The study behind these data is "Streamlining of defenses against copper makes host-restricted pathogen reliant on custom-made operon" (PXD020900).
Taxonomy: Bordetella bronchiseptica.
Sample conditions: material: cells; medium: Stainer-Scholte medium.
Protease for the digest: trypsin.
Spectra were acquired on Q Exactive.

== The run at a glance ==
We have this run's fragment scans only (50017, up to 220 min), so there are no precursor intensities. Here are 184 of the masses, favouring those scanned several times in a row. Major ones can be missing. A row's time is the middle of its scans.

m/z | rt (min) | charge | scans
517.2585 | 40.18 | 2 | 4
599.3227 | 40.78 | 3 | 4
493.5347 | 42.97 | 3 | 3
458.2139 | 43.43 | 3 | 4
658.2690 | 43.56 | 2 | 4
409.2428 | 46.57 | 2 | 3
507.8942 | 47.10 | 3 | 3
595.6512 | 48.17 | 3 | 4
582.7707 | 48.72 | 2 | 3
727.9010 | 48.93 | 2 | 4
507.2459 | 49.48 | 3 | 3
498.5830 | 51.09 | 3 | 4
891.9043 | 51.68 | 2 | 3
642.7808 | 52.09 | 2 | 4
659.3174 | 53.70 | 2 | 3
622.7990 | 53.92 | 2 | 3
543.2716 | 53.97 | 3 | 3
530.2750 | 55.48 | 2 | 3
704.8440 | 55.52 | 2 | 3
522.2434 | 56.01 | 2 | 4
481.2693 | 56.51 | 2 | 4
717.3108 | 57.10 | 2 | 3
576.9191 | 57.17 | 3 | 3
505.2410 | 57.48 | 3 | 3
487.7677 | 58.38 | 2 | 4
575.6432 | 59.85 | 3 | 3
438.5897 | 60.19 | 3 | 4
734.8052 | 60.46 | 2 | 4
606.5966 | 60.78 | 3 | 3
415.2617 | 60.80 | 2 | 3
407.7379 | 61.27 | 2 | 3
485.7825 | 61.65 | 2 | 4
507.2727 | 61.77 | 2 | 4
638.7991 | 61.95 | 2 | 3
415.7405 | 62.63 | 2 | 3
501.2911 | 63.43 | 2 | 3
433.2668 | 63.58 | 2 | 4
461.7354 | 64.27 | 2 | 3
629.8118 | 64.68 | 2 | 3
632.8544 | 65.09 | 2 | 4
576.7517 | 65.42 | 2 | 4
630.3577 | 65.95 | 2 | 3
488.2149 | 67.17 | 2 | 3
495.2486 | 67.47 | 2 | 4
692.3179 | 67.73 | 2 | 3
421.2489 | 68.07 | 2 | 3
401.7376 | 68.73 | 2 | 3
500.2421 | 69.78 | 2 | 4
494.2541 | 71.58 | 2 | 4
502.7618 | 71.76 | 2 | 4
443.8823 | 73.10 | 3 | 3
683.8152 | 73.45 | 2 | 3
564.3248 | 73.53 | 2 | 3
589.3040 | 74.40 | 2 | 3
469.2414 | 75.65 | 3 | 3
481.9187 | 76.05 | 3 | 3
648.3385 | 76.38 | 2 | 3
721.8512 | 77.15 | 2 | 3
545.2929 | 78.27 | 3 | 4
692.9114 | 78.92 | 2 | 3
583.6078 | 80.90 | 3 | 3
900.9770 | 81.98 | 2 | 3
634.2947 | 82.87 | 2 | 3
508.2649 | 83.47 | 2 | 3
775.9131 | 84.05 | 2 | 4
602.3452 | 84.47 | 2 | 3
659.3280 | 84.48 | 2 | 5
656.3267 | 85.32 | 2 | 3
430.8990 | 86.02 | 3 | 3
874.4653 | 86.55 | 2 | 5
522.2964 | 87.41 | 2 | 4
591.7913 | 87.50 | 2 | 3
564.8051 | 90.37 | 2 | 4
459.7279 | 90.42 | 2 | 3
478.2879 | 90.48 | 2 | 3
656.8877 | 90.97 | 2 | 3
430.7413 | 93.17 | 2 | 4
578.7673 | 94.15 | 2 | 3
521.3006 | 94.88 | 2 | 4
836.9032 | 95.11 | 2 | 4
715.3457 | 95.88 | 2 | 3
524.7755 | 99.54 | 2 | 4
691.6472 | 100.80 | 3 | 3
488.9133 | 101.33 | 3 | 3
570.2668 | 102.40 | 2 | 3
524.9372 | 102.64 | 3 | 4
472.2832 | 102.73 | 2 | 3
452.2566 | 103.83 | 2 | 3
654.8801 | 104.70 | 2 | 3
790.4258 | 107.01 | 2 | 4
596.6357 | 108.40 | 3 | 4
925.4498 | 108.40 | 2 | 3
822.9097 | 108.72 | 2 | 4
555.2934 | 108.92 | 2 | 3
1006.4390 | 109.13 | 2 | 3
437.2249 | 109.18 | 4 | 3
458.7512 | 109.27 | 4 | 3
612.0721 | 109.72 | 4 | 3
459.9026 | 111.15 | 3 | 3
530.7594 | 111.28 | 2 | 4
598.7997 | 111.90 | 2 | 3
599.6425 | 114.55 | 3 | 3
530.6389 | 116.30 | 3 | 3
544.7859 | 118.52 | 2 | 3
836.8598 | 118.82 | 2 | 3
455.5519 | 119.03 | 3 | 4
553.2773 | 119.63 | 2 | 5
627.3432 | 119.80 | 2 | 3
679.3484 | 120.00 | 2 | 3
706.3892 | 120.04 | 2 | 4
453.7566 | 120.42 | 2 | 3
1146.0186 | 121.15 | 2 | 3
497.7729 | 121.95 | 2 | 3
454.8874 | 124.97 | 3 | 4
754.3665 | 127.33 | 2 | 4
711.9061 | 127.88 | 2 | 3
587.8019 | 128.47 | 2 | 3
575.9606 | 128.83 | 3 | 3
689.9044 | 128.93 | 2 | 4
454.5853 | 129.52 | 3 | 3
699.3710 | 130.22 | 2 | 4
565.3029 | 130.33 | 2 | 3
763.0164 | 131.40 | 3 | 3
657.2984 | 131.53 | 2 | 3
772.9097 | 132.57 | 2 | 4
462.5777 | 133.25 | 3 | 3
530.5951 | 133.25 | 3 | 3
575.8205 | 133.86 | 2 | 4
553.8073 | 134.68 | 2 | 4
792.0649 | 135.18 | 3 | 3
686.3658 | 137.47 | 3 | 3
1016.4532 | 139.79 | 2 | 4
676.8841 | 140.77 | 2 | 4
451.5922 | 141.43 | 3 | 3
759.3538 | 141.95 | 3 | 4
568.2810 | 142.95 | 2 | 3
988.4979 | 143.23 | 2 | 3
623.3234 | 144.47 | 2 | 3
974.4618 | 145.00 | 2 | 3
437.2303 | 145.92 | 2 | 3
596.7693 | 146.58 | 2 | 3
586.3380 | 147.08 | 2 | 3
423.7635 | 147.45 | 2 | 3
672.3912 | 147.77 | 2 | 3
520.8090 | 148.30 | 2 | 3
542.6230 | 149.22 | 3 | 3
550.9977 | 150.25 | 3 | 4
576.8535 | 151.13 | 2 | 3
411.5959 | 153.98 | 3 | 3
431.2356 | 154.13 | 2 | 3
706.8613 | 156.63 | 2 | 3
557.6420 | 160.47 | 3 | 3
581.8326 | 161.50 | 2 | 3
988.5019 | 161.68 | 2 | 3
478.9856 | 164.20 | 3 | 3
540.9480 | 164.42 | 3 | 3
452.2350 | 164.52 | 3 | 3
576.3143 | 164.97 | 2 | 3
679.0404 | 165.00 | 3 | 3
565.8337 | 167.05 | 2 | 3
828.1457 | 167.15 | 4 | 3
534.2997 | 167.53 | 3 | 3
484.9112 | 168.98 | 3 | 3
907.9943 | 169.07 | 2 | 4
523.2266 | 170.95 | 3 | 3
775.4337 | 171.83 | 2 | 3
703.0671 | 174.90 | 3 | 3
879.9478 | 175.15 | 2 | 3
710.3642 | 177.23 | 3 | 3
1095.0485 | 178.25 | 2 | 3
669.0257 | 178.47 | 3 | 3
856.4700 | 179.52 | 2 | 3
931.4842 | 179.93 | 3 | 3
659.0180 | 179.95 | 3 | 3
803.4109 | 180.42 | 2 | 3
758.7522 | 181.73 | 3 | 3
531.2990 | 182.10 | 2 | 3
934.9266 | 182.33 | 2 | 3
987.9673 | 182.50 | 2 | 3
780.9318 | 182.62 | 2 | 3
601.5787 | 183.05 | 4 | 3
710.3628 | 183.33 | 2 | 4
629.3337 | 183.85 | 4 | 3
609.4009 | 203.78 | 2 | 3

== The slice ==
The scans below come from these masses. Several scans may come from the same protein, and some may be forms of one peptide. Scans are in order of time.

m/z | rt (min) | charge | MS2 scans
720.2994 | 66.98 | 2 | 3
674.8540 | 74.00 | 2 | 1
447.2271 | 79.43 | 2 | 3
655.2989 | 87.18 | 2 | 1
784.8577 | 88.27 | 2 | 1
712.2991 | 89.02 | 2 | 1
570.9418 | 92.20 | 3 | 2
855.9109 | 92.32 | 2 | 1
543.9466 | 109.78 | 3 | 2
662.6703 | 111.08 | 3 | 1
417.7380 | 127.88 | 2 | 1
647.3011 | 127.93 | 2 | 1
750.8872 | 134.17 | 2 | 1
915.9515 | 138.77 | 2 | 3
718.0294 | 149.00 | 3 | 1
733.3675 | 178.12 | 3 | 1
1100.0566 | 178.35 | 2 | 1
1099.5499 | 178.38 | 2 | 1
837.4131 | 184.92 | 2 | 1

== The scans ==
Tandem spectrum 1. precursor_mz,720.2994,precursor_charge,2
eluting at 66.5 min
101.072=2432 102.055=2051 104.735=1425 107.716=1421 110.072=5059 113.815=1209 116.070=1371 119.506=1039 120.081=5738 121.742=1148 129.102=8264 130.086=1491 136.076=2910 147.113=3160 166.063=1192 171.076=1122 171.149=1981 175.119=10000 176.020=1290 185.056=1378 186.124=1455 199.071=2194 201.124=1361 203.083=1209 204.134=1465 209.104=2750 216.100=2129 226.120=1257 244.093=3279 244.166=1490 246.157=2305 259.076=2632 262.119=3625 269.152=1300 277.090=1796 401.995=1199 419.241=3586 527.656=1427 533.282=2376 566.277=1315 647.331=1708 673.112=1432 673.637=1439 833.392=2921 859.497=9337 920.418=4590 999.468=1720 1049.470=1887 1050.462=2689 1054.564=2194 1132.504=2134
Potential peptides: {"NEM(ox)ESGENNPFR": "firm"}
Explained peaks: 102.055 -> Imm-E; 120.081 -> Imm-F; 175.119 -> y(1); 216.100 -> a(2); 244.093 -> b(2); 419.241 -> y(3); 533.282 -> y(4); 647.331 -> y(5); 833.392 -> y(7); 920.418 -> y(8); 1049.470 -> y(9); 1132.504 -> y(10)-CH4SO

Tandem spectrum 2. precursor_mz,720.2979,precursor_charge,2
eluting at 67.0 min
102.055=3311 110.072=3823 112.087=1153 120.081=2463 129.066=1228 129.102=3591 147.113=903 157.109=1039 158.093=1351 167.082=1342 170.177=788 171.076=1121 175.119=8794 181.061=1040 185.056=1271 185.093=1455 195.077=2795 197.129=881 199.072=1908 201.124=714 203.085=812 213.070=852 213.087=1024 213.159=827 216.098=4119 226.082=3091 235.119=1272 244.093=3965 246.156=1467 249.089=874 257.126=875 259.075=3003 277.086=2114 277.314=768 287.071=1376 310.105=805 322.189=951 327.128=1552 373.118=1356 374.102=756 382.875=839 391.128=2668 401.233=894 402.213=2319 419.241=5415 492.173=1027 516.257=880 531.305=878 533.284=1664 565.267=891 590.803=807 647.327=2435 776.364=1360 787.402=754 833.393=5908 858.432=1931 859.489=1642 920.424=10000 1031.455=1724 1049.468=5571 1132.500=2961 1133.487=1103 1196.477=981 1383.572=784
Same precursor as scan 1. Shared peaks include scan 1's b(2), y(1), y(3), y(4), y(5), y(7), y(8) and y(9).
Potential peptides: {"NEM(ox)ESGENNPFR": "firm"}
Explained peaks: 102.055 -> Imm-E; 112.087 -> Imm-R-NH3; 120.081 -> Imm-F; 157.109 -> y(1)-H2O; 158.093 -> y(1)-NH3; 175.119 -> y(1); 216.098 -> a(2); 226.082 -> b(2)-H2O; 244.093 -> b(2); 249.089 -> int EM(ox)-CO; 259.075 -> int EM(ox)-H2O; 277.086 -> int EM(ox); 322.189 -> y(2); 327.128 -> b(3)-CH4SO; 373.118 -> b(3)-H2O; 374.102 -> b(3)-NH3; 391.128 -> b(3); 401.233 -> y(3)-H2O; 402.213 -> y(3)-NH3; 419.241 -> y(3); 516.257 -> y(4)-NH3; 533.284 -> y(4); 647.327 -> y(5); 776.364 -> y(6); 833.393 -> y(7); 920.424 -> y(8); 1031.455 -> y(9)-H2O; 1049.468 -> y(9); 1132.500 -> y(10)-CH4SO

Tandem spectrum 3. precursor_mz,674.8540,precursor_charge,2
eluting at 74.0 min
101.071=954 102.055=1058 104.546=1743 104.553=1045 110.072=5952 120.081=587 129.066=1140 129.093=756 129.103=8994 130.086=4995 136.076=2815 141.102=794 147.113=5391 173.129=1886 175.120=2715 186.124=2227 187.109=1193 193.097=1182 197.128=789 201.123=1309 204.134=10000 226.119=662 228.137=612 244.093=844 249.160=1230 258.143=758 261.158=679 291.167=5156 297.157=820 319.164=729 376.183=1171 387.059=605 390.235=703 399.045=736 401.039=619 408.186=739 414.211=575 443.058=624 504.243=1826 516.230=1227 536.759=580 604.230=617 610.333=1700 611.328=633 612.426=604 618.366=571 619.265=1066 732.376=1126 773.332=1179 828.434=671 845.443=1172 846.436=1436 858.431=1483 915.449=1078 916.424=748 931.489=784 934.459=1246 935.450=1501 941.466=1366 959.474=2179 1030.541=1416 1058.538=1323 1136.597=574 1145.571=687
Potential peptides: {"SLSRDDLATVSGK": "firm"}
Explained peaks: 129.103 -> y(1)-H2O; 130.086 -> y(1)-NH3; 147.113 -> y(1); 173.129 -> a(2); 186.124 -> y(2)-H2O; 187.109 -> y(2)-NH3; 201.123 -> b(2); 204.134 -> y(2); 291.167 -> y(3); 390.235 -> y(4); 858.431 -> b(8); 931.489 -> a(9); 941.466 -> b(9)-H2O; 959.474 -> b(9); 1058.538 -> b(10); 1145.571 -> b(11)

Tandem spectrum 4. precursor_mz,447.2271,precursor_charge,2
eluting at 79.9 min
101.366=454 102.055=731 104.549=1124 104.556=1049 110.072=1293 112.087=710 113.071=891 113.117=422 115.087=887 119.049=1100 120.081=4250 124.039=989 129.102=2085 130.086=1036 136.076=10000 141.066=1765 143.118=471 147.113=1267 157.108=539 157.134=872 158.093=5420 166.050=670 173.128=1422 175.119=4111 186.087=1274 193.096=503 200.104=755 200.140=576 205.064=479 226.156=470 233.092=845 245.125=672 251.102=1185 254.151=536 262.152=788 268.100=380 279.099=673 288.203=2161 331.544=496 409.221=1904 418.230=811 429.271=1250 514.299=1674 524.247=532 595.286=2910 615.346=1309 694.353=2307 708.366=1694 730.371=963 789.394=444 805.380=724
Potential peptides: {"NALGEFSR": "fair"}
Explained peaks: 102.055 -> Imm-E; 112.087 -> Imm-R-NH3; 120.081 -> Imm-F; 157.108 -> y(1)-H2O; 158.093 -> a(2); 175.119 -> y(1); 186.087 -> b(2); 245.125 -> y(2)-NH3; 262.152 -> y(2); 409.221 -> y(3); 595.286 -> y(5); 708.366 -> y(6)

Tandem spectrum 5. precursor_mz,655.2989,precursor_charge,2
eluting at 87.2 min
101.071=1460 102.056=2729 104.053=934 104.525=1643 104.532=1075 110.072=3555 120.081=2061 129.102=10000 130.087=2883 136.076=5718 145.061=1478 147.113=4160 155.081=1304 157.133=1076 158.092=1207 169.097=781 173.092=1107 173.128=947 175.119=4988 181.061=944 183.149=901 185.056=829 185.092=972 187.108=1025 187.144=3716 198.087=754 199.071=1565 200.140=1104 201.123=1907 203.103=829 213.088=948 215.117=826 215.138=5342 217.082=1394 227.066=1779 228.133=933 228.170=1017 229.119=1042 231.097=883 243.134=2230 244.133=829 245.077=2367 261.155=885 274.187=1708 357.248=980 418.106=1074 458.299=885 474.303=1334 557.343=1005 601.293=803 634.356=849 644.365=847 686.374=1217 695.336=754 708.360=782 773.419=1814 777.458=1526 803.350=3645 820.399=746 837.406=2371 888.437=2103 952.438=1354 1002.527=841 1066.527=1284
Potential peptides: {"EDLDSEM(ox)TVVR": "firm"}
Explained peaks: 102.056 -> a(1); 104.053 -> Imm-M; 158.092 -> y(1)-NH3; 175.119 -> y(1); 217.082 -> a(2); 227.066 -> b(2)-H2O; 245.077 -> b(2); 274.187 -> y(2); 474.303 -> y(4); 557.343 -> y(5)-CH4SO; 773.419 -> y(7)-CH4SO; 837.406 -> y(7); 888.437 -> y(8)-CH4SO; 952.438 -> y(8)

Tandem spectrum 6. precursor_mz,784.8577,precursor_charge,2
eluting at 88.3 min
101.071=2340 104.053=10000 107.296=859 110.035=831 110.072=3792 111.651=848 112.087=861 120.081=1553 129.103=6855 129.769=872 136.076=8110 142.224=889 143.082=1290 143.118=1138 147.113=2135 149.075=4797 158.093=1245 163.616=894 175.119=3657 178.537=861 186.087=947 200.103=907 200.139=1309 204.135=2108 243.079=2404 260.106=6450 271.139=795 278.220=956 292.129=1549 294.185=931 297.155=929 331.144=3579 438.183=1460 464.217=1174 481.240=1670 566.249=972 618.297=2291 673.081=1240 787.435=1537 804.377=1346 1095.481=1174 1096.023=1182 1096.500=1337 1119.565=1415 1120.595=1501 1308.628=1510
Potential peptides: {"MQAAAYQWHNYGK picked at isotope +1": "firm"}
Explained peaks: 101.071 -> Imm-Q; 104.053 -> Imm-M; 110.072 -> Imm-H; 129.103 -> y(1)-H2O; 136.076 -> Imm-Y; 143.082 -> int AA; 147.113 -> y(1); 200.103 -> int QA; 204.135 -> y(2); 243.079 -> b(2)-NH3; 260.106 -> b(2); 271.139 -> int QAA; 292.129 -> int YQ; 331.144 -> b(3); 464.217 -> y(4)-NH3; 481.240 -> y(4); 566.249 -> int QWHN; 618.297 -> y(5); 804.377 -> y(6)

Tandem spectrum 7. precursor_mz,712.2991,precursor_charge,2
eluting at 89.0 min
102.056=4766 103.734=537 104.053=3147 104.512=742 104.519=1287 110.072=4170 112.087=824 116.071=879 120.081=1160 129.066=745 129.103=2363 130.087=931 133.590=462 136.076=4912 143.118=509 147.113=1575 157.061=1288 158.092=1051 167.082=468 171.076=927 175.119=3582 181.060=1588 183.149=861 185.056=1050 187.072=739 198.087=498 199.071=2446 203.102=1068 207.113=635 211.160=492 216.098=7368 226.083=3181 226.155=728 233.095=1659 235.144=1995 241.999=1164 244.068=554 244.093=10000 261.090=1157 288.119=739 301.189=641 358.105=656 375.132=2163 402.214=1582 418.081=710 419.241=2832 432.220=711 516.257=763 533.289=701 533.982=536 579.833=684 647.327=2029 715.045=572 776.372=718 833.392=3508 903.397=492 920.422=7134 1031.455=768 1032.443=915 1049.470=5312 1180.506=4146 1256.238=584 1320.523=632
Compared with scan 2, this peptide measures about 16.00 Da lighter. The peaks in common include scan 2's y(1), y(3), y(4), y(5), y(6), y(7), y(8) and y(9). Moved by the same mass: that scan's b(3) to 375.132.
Potential peptides: {"NEMESGENNPFR": "firm"}
Explained peaks: 102.056 -> Imm-E; 104.053 -> Imm-M; 112.087 -> Imm-R-NH3; 120.081 -> Imm-F; 158.092 -> y(1)-NH3; 175.119 -> y(1); 187.072 -> int GE; 216.098 -> a(2); 226.083 -> b(2)-H2O; 233.095 -> int EM-CO; 244.093 -> b(2); 261.090 -> int EM; 358.105 -> b(3)-NH3; 375.132 -> b(3); 402.214 -> y(3)-NH3; 419.241 -> y(3); 516.257 -> y(4)-NH3; 533.289 -> y(4); 647.327 -> y(5); 776.372 -> y(6); 833.392 -> y(7); 903.397 -> y(8)-NH3; 920.422 -> y(8); 1031.455 -> y(9)-H2O; 1032.443 -> y(9)-NH3; 1049.470 -> y(9); 1180.506 -> y(10)

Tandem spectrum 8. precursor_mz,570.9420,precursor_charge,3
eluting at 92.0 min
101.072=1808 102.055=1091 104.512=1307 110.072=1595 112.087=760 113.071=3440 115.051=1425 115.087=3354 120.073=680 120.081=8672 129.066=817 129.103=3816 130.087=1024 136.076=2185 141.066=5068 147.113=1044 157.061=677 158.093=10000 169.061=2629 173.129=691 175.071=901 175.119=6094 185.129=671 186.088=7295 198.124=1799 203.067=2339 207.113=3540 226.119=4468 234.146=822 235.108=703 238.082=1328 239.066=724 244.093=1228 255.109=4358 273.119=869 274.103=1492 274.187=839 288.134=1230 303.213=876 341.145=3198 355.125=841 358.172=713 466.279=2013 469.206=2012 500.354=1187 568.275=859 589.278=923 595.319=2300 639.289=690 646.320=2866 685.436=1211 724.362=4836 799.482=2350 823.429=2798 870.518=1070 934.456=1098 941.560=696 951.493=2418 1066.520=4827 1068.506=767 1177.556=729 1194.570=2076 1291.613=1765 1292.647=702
Potential peptides: {"NASFPQDQVEEYKR": "firm"}
Explained peaks: 101.072 -> Imm-Q; 102.055 -> Imm-E; 112.087 -> Imm-R-NH3; 120.081 -> Imm-F; 136.076 -> Imm-Y; 158.093 -> a(2); 169.061 -> b(2)-NH3; 175.119 -> y(1); 186.088 -> b(2); 198.124 -> int PQ-CO; 207.113 -> int SF-CO; 226.119 -> int PQ; 235.108 -> int SF; 244.093 -> int QD; 255.109 -> b(3)-H2O; 273.119 -> b(3); 303.213 -> y(2); 341.145 -> int PQD; 466.279 -> y(3); 469.206 -> int PQDQ; 568.275 -> int PQDQV; 589.278 -> y(9)-NH3(2+); 595.319 -> y(4); 646.320 -> y(10)(2+); 724.362 -> y(5); 823.429 -> y(6); 934.456 -> y(7)-NH3; 951.493 -> y(7); 1066.520 -> y(8); 1177.556 -> y(9)-NH3; 1194.570 -> y(9); 1291.613 -> y(10)

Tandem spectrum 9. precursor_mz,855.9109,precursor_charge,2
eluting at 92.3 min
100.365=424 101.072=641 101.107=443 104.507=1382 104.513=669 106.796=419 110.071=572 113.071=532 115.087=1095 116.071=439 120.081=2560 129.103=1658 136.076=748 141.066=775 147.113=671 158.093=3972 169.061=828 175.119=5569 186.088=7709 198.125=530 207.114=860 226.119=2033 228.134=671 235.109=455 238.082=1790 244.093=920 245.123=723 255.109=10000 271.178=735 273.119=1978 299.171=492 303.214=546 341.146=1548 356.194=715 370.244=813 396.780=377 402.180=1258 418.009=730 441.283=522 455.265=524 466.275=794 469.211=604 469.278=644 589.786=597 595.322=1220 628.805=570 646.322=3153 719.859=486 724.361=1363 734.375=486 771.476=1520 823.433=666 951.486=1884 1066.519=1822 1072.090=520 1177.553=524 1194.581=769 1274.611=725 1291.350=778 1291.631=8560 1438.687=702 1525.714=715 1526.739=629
The same neutral mass as scan 8, at another charge and at about the same time. Recurring here: scan 8's y(4), y(5), y(6), y(7), y(8), y(9), y(10) and y(10)(2+).
Potential peptides: {"NASFPQDQVEEYKR": "firm"}
Explained peaks: 101.072 -> Imm-Q; 101.107 -> Imm-K; 120.081 -> Imm-F; 136.076 -> Imm-Y; 158.093 -> a(2); 169.061 -> b(2)-NH3; 175.119 -> y(1); 186.088 -> b(2); 198.125 -> int PQ-CO; 207.114 -> int SF-CO; 226.119 -> int PQ; 228.134 -> int QV; 235.109 -> int SF; 244.093 -> int QD; 245.123 -> a(3); 255.109 -> b(3)-H2O; 273.119 -> b(3); 303.214 -> y(2); 341.146 -> int PQD; 402.180 -> b(4)-H2O; 466.275 -> y(3); 595.322 -> y(4); 646.322 -> y(10)(2+); 719.859 -> y(11)(2+); 724.361 -> y(5); 823.433 -> y(6); 951.486 -> y(7); 1066.519 -> y(8); 1177.553 -> y(9)-NH3; 1194.581 -> y(9); 1274.611 -> y(10)-NH3; 1291.631 -> y(10); 1438.687 -> y(11); 1525.714 -> y(12)

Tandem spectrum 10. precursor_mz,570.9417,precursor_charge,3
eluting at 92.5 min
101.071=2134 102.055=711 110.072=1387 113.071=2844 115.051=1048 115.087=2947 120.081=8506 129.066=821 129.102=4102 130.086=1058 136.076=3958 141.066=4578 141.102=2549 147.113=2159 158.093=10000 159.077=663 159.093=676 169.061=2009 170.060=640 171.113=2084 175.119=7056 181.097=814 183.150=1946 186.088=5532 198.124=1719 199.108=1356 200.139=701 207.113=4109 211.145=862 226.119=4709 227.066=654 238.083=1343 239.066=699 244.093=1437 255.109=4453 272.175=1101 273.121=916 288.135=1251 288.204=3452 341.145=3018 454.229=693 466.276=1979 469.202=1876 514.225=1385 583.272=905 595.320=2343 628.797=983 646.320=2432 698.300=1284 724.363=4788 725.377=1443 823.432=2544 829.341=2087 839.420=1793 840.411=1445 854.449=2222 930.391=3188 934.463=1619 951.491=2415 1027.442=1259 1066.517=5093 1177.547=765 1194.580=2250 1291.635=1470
The same precursor as scan 8. The peaks in common include scan 8's y(4), y(5), y(6), y(7), y(8), y(9), y(10) and y(10)(2+).
Potential peptides: {"NASFPQDQVEEYKR": "firm"}
Explained peaks: 101.071 -> Imm-Q; 102.055 -> Imm-E; 120.081 -> Imm-F; 136.076 -> Imm-Y; 141.066 -> int AS-H2O; 158.093 -> a(2); 159.077 -> int AS; 169.061 -> b(2)-NH3; 175.119 -> y(1); 186.088 -> b(2); 198.124 -> int PQ-CO; 226.119 -> int PQ; 244.093 -> int QD; 255.109 -> b(3)-H2O; 273.121 -> b(3); 341.145 -> int PQD; 466.276 -> y(3); 469.202 -> int PQDQ; 595.320 -> y(4); 646.320 -> y(10)(2+); 724.363 -> y(5); 823.432 -> y(6); 934.463 -> y(7)-NH3; 951.491 -> y(7); 1066.517 -> y(8); 1177.547 -> y(9)-NH3; 1194.580 -> y(9); 1291.635 -> y(10)

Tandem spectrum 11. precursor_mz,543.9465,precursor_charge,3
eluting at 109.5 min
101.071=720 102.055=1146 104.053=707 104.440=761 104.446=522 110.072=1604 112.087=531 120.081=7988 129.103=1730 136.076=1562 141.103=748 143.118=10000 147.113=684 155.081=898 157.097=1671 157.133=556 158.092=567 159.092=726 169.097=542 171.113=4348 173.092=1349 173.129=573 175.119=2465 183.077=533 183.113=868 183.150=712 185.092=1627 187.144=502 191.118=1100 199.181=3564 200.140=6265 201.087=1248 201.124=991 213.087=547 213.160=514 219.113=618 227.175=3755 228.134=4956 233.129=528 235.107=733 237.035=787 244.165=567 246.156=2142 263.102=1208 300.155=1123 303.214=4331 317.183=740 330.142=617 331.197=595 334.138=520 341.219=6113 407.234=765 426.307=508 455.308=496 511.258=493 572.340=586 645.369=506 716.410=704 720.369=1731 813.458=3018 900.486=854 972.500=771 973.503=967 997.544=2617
Potential peptides: {"AVEAFDPSPANIDKR": "firm"}
Explained peaks: 102.055 -> Imm-E; 112.087 -> Imm-R-NH3; 120.081 -> Imm-F; 143.118 -> a(2); 158.092 -> y(1)-NH3; 171.113 -> b(2); 175.119 -> y(1); 300.155 -> b(3); 303.214 -> y(2); 334.138 -> int AFD; 407.234 -> y(7)(2+); 645.369 -> y(5); 716.410 -> y(6); 813.458 -> y(7); 900.486 -> y(8); 997.544 -> y(9)

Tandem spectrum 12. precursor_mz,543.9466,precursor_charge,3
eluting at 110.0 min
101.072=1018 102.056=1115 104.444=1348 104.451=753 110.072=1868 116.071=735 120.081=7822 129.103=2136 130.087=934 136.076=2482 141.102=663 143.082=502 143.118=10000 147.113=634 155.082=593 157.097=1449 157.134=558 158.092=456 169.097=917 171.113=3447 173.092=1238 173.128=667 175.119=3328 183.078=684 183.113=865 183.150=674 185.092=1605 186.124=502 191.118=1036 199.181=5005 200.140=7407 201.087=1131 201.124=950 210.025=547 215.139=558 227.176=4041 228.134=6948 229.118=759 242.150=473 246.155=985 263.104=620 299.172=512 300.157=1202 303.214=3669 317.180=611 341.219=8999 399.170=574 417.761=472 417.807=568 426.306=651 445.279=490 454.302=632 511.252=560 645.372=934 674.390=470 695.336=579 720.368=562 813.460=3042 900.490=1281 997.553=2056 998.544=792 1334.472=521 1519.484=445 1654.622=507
Same precursor as scan 11. Shared peaks include scan 11's b(2), b(3), y(1), y(2), y(5), y(7), y(8) and y(9).
Potential peptides: {"AVEAFDPSPANIDKR": "firm"}
Explained peaks: 102.056 -> Imm-E; 120.081 -> Imm-F; 143.118 -> a(2); 158.092 -> y(1)-NH3; 171.113 -> b(2); 175.119 -> y(1); 299.172 -> int ANI; 300.157 -> b(3); 303.214 -> y(2); 511.252 -> int PANID; 645.372 -> y(5); 813.460 -> y(7); 900.490 -> y(8); 997.553 -> y(9)

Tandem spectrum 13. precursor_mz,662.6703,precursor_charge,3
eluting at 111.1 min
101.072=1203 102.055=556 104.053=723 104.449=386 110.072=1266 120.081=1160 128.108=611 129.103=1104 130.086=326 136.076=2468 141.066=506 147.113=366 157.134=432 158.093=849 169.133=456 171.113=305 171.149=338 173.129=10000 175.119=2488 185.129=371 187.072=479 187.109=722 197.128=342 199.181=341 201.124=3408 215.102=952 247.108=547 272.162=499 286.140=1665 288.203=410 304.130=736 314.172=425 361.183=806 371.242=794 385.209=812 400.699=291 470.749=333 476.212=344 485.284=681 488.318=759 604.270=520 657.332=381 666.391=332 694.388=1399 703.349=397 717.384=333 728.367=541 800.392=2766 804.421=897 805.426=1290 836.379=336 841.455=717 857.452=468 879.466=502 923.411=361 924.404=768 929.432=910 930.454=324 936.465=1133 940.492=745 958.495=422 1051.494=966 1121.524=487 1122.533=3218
Potential peptides: {"RTLPPEYTVEPVQDGER": "firm"}
Explained peaks: 101.072 -> Imm-Q; 102.055 -> Imm-E; 136.076 -> Imm-Y; 158.093 -> y(1)-NH3; 175.119 -> y(1); 361.183 -> y(3); 371.242 -> b(3); 400.699 -> y(7)(2+); 470.749 -> b(8)-H2O(2+); 476.212 -> y(4); 604.270 -> y(5); 666.391 -> a(6); 694.388 -> b(6); 800.392 -> y(7); 857.452 -> b(7); 929.432 -> y(8); 940.492 -> b(8)-H2O; 958.495 -> b(8)
Apparently also in the isolation window: TVADMSNDTVLR [z=2] - 201.124 -> b(2); 272.162 -> b(3); 288.203 -> y(2); 488.318 -> y(4); 804.421 -> y(7); 1121.524 -> y(10)

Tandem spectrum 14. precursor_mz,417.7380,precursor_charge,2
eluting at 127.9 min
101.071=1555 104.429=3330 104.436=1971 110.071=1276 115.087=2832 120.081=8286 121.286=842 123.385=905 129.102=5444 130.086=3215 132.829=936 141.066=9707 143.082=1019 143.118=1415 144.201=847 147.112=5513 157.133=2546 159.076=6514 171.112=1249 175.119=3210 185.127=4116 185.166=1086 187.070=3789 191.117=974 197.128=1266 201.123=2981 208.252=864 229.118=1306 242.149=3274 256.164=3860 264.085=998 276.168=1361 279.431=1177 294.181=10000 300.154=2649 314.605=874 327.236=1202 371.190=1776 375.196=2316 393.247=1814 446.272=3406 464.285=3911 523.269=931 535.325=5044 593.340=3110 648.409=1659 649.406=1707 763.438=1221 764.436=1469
Potential peptides: {"ADLAAVFK": "firm"}
Explained peaks: 115.087 -> int AA-CO; 120.081 -> Imm-F; 129.102 -> y(1)-H2O; 130.086 -> y(1)-NH3; 143.082 -> int AA; 143.118 -> int AV-CO; 147.112 -> y(1); 157.133 -> int LA-CO; 159.076 -> a(2); 171.112 -> int AV; 185.127 -> int LA; 187.070 -> b(2); 201.123 -> int DL-CO; 229.118 -> int DL; 242.149 -> int AAV; 256.164 -> int LAA; 276.168 -> y(2)-H2O; 294.181 -> y(2); 300.154 -> b(3); 371.190 -> b(4); 393.247 -> y(3); 446.272 -> y(4)-H2O; 464.285 -> y(4); 535.325 -> y(5); 648.409 -> y(6); 763.438 -> y(7)

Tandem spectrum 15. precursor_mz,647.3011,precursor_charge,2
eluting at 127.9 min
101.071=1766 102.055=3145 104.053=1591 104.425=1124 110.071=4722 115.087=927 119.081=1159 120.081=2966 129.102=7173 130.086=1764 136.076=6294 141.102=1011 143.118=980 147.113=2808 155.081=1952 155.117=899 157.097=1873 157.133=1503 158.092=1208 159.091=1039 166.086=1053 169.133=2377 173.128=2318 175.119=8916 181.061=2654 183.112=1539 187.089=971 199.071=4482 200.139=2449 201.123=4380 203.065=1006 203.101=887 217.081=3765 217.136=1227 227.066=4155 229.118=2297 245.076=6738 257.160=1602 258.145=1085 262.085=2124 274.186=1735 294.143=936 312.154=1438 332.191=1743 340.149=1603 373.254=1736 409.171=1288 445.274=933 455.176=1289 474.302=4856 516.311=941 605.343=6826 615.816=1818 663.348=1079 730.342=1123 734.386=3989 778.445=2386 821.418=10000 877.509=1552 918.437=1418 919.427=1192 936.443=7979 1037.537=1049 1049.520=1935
Against scan 5, this peptide measures about 16.00 Da lighter. The peaks in common include that scan's b(2), y(1), y(2) and y(4). Shifted by that mass: that scan's y(7) to 821.418, y(8) to 936.443.
Potential peptides: {"EDLDSEMTVVR": "firm"}
Explained peaks: 102.055 -> a(1); 104.053 -> Imm-M; 158.092 -> y(1)-NH3; 173.128 -> int TV-CO; 175.119 -> y(1); 183.112 -> int TV-H2O; 201.123 -> int TV; 203.065 -> int DS; 217.081 -> a(2); 227.066 -> b(2)-H2O; 229.118 -> int DL; 245.076 -> b(2); 257.160 -> y(2)-NH3; 274.186 -> y(2); 340.149 -> b(3)-H2O; 373.254 -> y(3); 455.176 -> b(4)-H2O; 474.302 -> y(4); 605.343 -> y(5); 734.386 -> y(6); 821.418 -> y(7); 918.437 -> y(8)-H2O; 936.443 -> y(8); 1049.520 -> y(9)
Apparently also in the isolation window: GVTC(cam)VYVAIGQK [z=2] - 147.113 -> y(1); 157.097 -> b(2); 258.145 -> b(3); 332.191 -> y(3); 445.274 -> y(4); 516.311 -> y(5); 778.445 -> y(7); 877.509 -> y(8); 1037.537 -> y(9)

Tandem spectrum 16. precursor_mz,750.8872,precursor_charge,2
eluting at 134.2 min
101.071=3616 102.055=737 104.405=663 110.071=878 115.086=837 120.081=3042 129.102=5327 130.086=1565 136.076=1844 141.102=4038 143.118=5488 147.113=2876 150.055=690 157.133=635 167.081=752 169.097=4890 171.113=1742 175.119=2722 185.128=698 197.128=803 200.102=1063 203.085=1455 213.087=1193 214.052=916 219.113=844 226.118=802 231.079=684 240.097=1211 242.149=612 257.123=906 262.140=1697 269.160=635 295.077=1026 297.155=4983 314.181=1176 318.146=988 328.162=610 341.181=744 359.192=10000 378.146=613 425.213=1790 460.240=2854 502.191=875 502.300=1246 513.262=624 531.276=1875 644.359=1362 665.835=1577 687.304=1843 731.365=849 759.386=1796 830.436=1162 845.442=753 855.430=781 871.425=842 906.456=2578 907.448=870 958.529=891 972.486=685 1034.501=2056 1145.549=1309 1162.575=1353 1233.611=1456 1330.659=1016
Potential peptides: {"AVPAQQFDIATPDK": "firm"}
Explained peaks: 101.071 -> Imm-Q; 120.081 -> Imm-F; 129.102 -> y(1)-H2O; 130.086 -> y(1)-NH3; 141.102 -> int PA-CO; 143.118 -> a(2); 147.113 -> y(1); 157.133 -> int IA-CO; 169.097 -> int PA; 171.113 -> b(2); 185.128 -> int IA; 197.128 -> int VP; 200.102 -> int AQ; 213.087 -> int PD; 257.123 -> int QQ; 262.140 -> y(2); 297.155 -> int PAQ; 328.162 -> int AQQ; 341.181 -> y(3)-H2O; 359.192 -> y(3); 425.213 -> int PAQQ; 460.240 -> y(4); 513.262 -> y(5)-H2O; 531.276 -> y(5); 644.359 -> y(6); 665.835 -> y(12)(2+); 759.386 -> y(7); 906.456 -> y(8); 1145.549 -> y(10)-NH3; 1162.575 -> y(10); 1233.611 -> y(11); 1330.659 -> y(12)
Apparently also in the isolation window: M(ox)M(ox)FATPC(cam)EEYKVNDVVER [z=3] - 175.119 -> y(1); 295.077 -> b(2); 502.300 -> y(4); 731.365 -> y(6); 830.436 -> y(7); 958.529 -> y(8)

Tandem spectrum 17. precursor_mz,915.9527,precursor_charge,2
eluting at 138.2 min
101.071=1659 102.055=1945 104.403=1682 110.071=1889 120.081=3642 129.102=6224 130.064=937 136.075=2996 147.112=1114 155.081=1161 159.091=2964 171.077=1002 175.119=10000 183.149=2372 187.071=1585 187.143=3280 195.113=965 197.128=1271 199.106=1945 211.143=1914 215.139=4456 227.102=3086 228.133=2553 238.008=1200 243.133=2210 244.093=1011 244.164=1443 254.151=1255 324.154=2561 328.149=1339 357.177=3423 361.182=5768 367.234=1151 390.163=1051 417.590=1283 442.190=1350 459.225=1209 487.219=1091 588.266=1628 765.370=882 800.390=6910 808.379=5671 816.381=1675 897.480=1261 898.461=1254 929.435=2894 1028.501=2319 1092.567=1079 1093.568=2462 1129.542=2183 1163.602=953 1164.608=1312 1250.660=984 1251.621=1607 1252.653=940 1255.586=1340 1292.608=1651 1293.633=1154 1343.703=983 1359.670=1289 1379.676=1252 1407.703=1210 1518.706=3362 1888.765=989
Potential peptides: {"TLPPEYTVEPVQDGER picked at isotope +1": "firm"}
Explained peaks: 101.071 -> Imm-Q; 102.055 -> Imm-E; 136.075 -> Imm-Y; 175.119 -> y(1); 187.143 -> a(2); 197.128 -> b(2)-H2O; 215.139 -> b(2); 324.154 -> int PPE; 361.182 -> y(3); 390.163 -> int PEY; 487.219 -> int PPEY; 588.266 -> int PPEYT; 800.390 -> y(7); 808.379 -> y(14)(2+); 929.435 -> y(8); 1028.501 -> y(9); 1129.542 -> y(10); 1292.608 -> y(11); 1518.706 -> y(13)

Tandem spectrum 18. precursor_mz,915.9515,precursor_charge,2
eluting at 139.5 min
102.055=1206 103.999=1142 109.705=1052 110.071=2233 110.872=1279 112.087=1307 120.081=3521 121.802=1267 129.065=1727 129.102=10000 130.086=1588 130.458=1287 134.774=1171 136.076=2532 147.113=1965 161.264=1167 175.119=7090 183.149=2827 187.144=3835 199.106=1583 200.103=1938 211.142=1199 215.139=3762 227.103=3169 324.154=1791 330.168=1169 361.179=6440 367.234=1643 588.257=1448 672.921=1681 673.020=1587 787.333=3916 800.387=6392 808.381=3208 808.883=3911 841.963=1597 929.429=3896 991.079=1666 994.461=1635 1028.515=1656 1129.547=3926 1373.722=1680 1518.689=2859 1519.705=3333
Potential peptides: {"TLPPEYTVEPVQDGER picked at isotope +1": "firm"}
Explained peaks: 102.055 -> Imm-E; 112.087 -> Imm-R-NH3; 136.076 -> Imm-Y; 175.119 -> y(1); 187.144 -> a(2); 215.139 -> b(2); 324.154 -> int PPE; 330.168 -> int TVE; 361.179 -> y(3); 800.387 -> y(7); 808.381 -> y(14)(2+); 808.883 -> y(14)(2+)+i; 929.429 -> y(8); 1129.547 -> y(10); 1518.689 -> y(13); 1519.705 -> y(13)+i

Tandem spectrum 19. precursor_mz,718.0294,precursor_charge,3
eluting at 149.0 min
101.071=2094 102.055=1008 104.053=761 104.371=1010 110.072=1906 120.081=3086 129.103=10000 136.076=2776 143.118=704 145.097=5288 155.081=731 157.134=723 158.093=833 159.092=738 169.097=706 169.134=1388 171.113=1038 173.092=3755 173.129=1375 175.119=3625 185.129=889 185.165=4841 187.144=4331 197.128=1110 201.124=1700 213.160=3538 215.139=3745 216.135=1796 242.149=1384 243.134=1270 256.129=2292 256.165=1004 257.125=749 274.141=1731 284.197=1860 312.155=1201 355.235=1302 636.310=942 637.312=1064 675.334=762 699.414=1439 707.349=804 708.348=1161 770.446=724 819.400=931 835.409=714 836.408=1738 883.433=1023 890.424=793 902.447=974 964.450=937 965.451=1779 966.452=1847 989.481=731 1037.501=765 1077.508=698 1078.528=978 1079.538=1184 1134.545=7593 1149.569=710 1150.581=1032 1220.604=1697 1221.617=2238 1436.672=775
Potential peptides: {"TATLESLSSKPFSQEELER": "good"}
Explained peaks: 101.071 -> Imm-Q; 102.055 -> Imm-E; 120.081 -> Imm-F; 145.097 -> a(2); 155.081 -> b(2)-H2O; 158.093 -> y(1)-NH3; 173.092 -> b(2); 175.119 -> y(1); 256.129 -> b(3)-H2O; 274.141 -> b(3); 675.334 -> y(5); 883.433 -> y(15)(2+); 890.424 -> y(7); 989.481 -> b(18)(2+); 1037.501 -> y(8); 1134.545 -> y(9)

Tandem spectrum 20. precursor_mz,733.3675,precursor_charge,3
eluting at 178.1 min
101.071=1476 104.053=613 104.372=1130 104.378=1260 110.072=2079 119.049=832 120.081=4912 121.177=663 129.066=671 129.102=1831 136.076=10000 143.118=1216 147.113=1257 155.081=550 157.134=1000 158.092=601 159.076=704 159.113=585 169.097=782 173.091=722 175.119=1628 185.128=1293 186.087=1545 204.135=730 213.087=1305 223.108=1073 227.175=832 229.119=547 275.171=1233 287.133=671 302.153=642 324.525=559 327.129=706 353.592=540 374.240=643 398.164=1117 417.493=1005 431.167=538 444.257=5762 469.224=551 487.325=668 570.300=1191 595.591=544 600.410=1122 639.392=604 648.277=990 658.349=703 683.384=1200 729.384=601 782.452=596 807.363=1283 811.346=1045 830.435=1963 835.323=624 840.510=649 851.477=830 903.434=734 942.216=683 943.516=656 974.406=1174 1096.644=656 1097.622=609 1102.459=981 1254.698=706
Potential peptides: {"AFYHEYYQPDNAVLIVAGK": "firm"}
Explained peaks: 101.071 -> Imm-Q; 110.072 -> Imm-H; 120.081 -> Imm-F; 129.102 -> y(1)-H2O; 136.076 -> Imm-Y; 147.113 -> y(1); 204.135 -> y(2); 275.171 -> y(3); 327.129 -> int PDN; 374.240 -> y(4); 487.325 -> y(5); 600.410 -> y(6); 648.277 -> b(5); 811.346 -> b(6); 974.406 -> b(7); 1096.644 -> y(11); 1102.459 -> b(8)

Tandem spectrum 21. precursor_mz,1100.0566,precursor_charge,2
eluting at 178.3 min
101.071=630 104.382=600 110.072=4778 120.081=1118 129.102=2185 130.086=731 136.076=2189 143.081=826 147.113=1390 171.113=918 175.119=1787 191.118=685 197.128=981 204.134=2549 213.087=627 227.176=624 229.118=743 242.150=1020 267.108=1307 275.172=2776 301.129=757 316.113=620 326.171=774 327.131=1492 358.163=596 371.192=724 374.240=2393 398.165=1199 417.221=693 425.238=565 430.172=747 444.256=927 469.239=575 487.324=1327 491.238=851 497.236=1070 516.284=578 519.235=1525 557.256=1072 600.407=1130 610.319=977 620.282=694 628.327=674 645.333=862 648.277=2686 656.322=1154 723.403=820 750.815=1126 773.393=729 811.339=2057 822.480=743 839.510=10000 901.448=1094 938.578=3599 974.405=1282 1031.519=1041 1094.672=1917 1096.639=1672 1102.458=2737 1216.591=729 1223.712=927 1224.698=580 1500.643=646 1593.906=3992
Potential peptides: {"AFYHEYYQPDNAVLIVAGK picked at isotope +1": "firm"}
Explained peaks: 101.071 -> Imm-Q; 110.072 -> Imm-H; 120.081 -> Imm-F; 129.102 -> y(1)-H2O; 130.086 -> y(1)-NH3; 136.076 -> Imm-Y; 147.113 -> y(1); 191.118 -> a(2); 204.134 -> y(2); 275.172 -> y(3); 327.131 -> int PDN; 374.240 -> y(4); 398.165 -> int PDNA; 430.172 -> int YHE; 487.324 -> y(5); 491.238 -> a(4); 497.236 -> int PDNAV; 519.235 -> b(4); 600.407 -> y(6); 610.319 -> int PDNAVL; 620.282 -> a(5); 648.277 -> b(5); 811.339 -> b(6); 974.405 -> b(7); 1096.639 -> y(11); 1102.458 -> b(8); 1224.698 -> y(12)

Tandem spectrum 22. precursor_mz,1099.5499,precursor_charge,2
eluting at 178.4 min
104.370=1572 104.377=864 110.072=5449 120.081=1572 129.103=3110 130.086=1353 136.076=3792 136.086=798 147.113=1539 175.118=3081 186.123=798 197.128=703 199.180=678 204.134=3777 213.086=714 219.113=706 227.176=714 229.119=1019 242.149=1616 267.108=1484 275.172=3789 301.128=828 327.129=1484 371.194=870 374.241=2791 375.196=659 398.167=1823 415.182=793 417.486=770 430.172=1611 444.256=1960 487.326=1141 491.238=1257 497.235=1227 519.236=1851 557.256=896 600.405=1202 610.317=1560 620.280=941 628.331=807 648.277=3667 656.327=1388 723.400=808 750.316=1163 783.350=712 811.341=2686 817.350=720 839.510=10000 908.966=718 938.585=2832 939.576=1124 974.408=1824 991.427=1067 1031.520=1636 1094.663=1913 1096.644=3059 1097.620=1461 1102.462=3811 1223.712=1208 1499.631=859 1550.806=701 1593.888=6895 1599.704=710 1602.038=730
The same neutral mass as scan 20, in a different charge state and at about the same time. Recurring here: that scan's b(8), y(1), y(2), y(3), y(4), y(5), y(6) and y(11).
Potential peptides: {"AFYHEYYQPDNAVLIVAGK": "firm"}
Explained peaks: 110.072 -> Imm-H; 120.081 -> Imm-F; 129.103 -> y(1)-H2O; 130.086 -> y(1)-NH3; 136.076 -> Imm-Y; 147.113 -> y(1); 186.123 -> y(2)-H2O; 199.180 -> int LI-CO; 204.134 -> y(2); 213.086 -> int PD; 219.113 -> b(2); 227.176 -> int LI; 267.108 -> int HE; 275.172 -> y(3); 301.128 -> int YH; 327.129 -> int PDN; 374.241 -> y(4); 398.167 -> int PDNA; 430.172 -> int YHE; 487.326 -> y(5); 491.238 -> a(4); 497.235 -> int PDNAV; 519.236 -> b(4); 600.405 -> y(6); 610.317 -> int PDNAVL; 620.280 -> a(5); 648.277 -> b(5); 750.316 -> b(12)(2+); 783.350 -> a(6); 811.341 -> b(6); 908.966 -> y(16)(2+); 974.408 -> b(7); 1096.644 -> y(11); 1102.462 -> b(8); 1499.631 -> b(12); 1550.806 -> y(14)

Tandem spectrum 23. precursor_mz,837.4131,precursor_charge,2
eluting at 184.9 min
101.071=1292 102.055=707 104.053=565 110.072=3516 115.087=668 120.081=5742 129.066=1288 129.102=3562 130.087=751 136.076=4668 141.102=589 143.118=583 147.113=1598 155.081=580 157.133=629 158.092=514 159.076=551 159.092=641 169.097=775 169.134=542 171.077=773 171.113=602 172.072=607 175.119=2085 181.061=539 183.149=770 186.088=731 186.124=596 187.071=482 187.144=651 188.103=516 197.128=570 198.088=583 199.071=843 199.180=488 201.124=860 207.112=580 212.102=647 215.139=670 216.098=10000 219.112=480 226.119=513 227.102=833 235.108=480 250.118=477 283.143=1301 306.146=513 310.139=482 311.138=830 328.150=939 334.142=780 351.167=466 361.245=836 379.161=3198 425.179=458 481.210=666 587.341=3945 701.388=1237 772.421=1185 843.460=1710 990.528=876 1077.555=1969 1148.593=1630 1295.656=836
Potential peptides: {"TNYFASFAANPETLK": "firm"}
Explained peaks: 102.055 -> Imm-E; 120.081 -> Imm-F; 129.102 -> y(1)-H2O; 130.087 -> y(1)-NH3; 136.076 -> Imm-Y; 147.113 -> y(1); 158.092 -> int AN-CO; 159.076 -> int AS; 186.088 -> int AN; 187.144 -> int TL-CO; 188.103 -> a(2); 197.128 -> int TL-H2O; 198.088 -> b(2)-H2O; 199.071 -> b(2)-NH3; 207.112 -> int SF-CO; 212.102 -> int NP; 215.139 -> int TL; 216.098 -> b(2); 219.112 -> int FA; 227.102 -> int PE; 235.108 -> int SF; 283.143 -> int YF-CO; 306.146 -> int FAS; 310.139 -> int PET-H2O; 311.138 -> int YF; 328.150 -> int PET; 351.167 -> a(3); 361.245 -> y(3); 379.161 -> b(3); 425.179 -> int NYF; 587.341 -> y(5); 701.388 -> y(6); 772.421 -> y(7); 843.460 -> y(8); 990.528 -> y(9); 1077.555 -> y(10); 1148.593 -> y(11); 1295.656 -> y(12)

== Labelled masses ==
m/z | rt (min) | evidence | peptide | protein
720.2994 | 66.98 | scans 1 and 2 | NEM(ox)ESGENNPFR | Peptidase, M16 family (A0ABR4RMK5)
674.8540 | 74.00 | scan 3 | SLSRDDLATVSGK | Peptidase, M16 family (A0ABR4RMK5)
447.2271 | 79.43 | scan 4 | NALGEFSR (uncertain) | Peptidase, M16 family (A0ABR4RMK5), if the peptide is right
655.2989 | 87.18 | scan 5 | EDLDSEM(ox)TVVR | Peptidase, M16 family (A0ABR4RMK5)
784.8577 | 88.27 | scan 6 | MQAAAYQWHNYGK picked at isotope +1 | Peptidase, M16 family (A0ABR4RMK5)
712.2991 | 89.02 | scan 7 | NEMESGENNPFR | Peptidase, M16 family (A0ABR4RMK5)
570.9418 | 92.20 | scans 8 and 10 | NASFPQDQVEEYKR | Peptidase, M16 family (A0ABR4RMK5)
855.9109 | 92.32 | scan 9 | NASFPQDQVEEYKR | Peptidase, M16 family (A0ABR4RMK5)
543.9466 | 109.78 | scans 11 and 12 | AVEAFDPSPANIDKR | Peptidase, M16 family (A0ABR4RMK5)
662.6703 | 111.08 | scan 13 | RTLPPEYTVEPVQDGER | Peptidase, M16 family (A0ABR4RMK5)
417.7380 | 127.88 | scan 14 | ADLAAVFK | Peptidase, M16 family (A0ABR4RMK5)
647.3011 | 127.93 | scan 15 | EDLDSEMTVVR | Peptidase, M16 family (A0ABR4RMK5)
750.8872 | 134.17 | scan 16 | AVPAQQFDIATPDK | Peptidase, M16 family (A0ABR4RMK5)
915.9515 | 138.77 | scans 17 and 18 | TLPPEYTVEPVQDGER picked at isotope +1 | Peptidase, M16 family (A0ABR4RMK5)
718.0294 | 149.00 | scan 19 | TATLESLSSKPFSQEELER | Peptidase, M16 family (A0ABR4RMK5)
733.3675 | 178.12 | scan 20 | AFYHEYYQPDNAVLIVAGK | Peptidase, M16 family (A0ABR4RMK5)
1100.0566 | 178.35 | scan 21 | AFYHEYYQPDNAVLIVAGK picked at isotope +1 | Peptidase, M16 family (A0ABR4RMK5)
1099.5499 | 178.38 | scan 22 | AFYHEYYQPDNAVLIVAGK | Peptidase, M16 family (A0ABR4RMK5)
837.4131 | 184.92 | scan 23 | TNYFASFAANPETLK | Peptidase, M16 family (A0ABR4RMK5)

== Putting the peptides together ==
- Scans 1, 2, 3, 5, 6, 7, 8, 9, 10, 11, 12, 13, 14, 15, 16, 17, 18, 19, 20, 21, 22 and 23: 13 peptides of Peptidase, M16 family (L490_3720, A0ABR4RMK5). These scans cover residues 121-135, 153-175, 181-193, 212-230, 252-268, 359-377, 460-467, 477-491, 602-615, 663-675 and 721-734 of its 916 residues. Scan 4 may belong here too.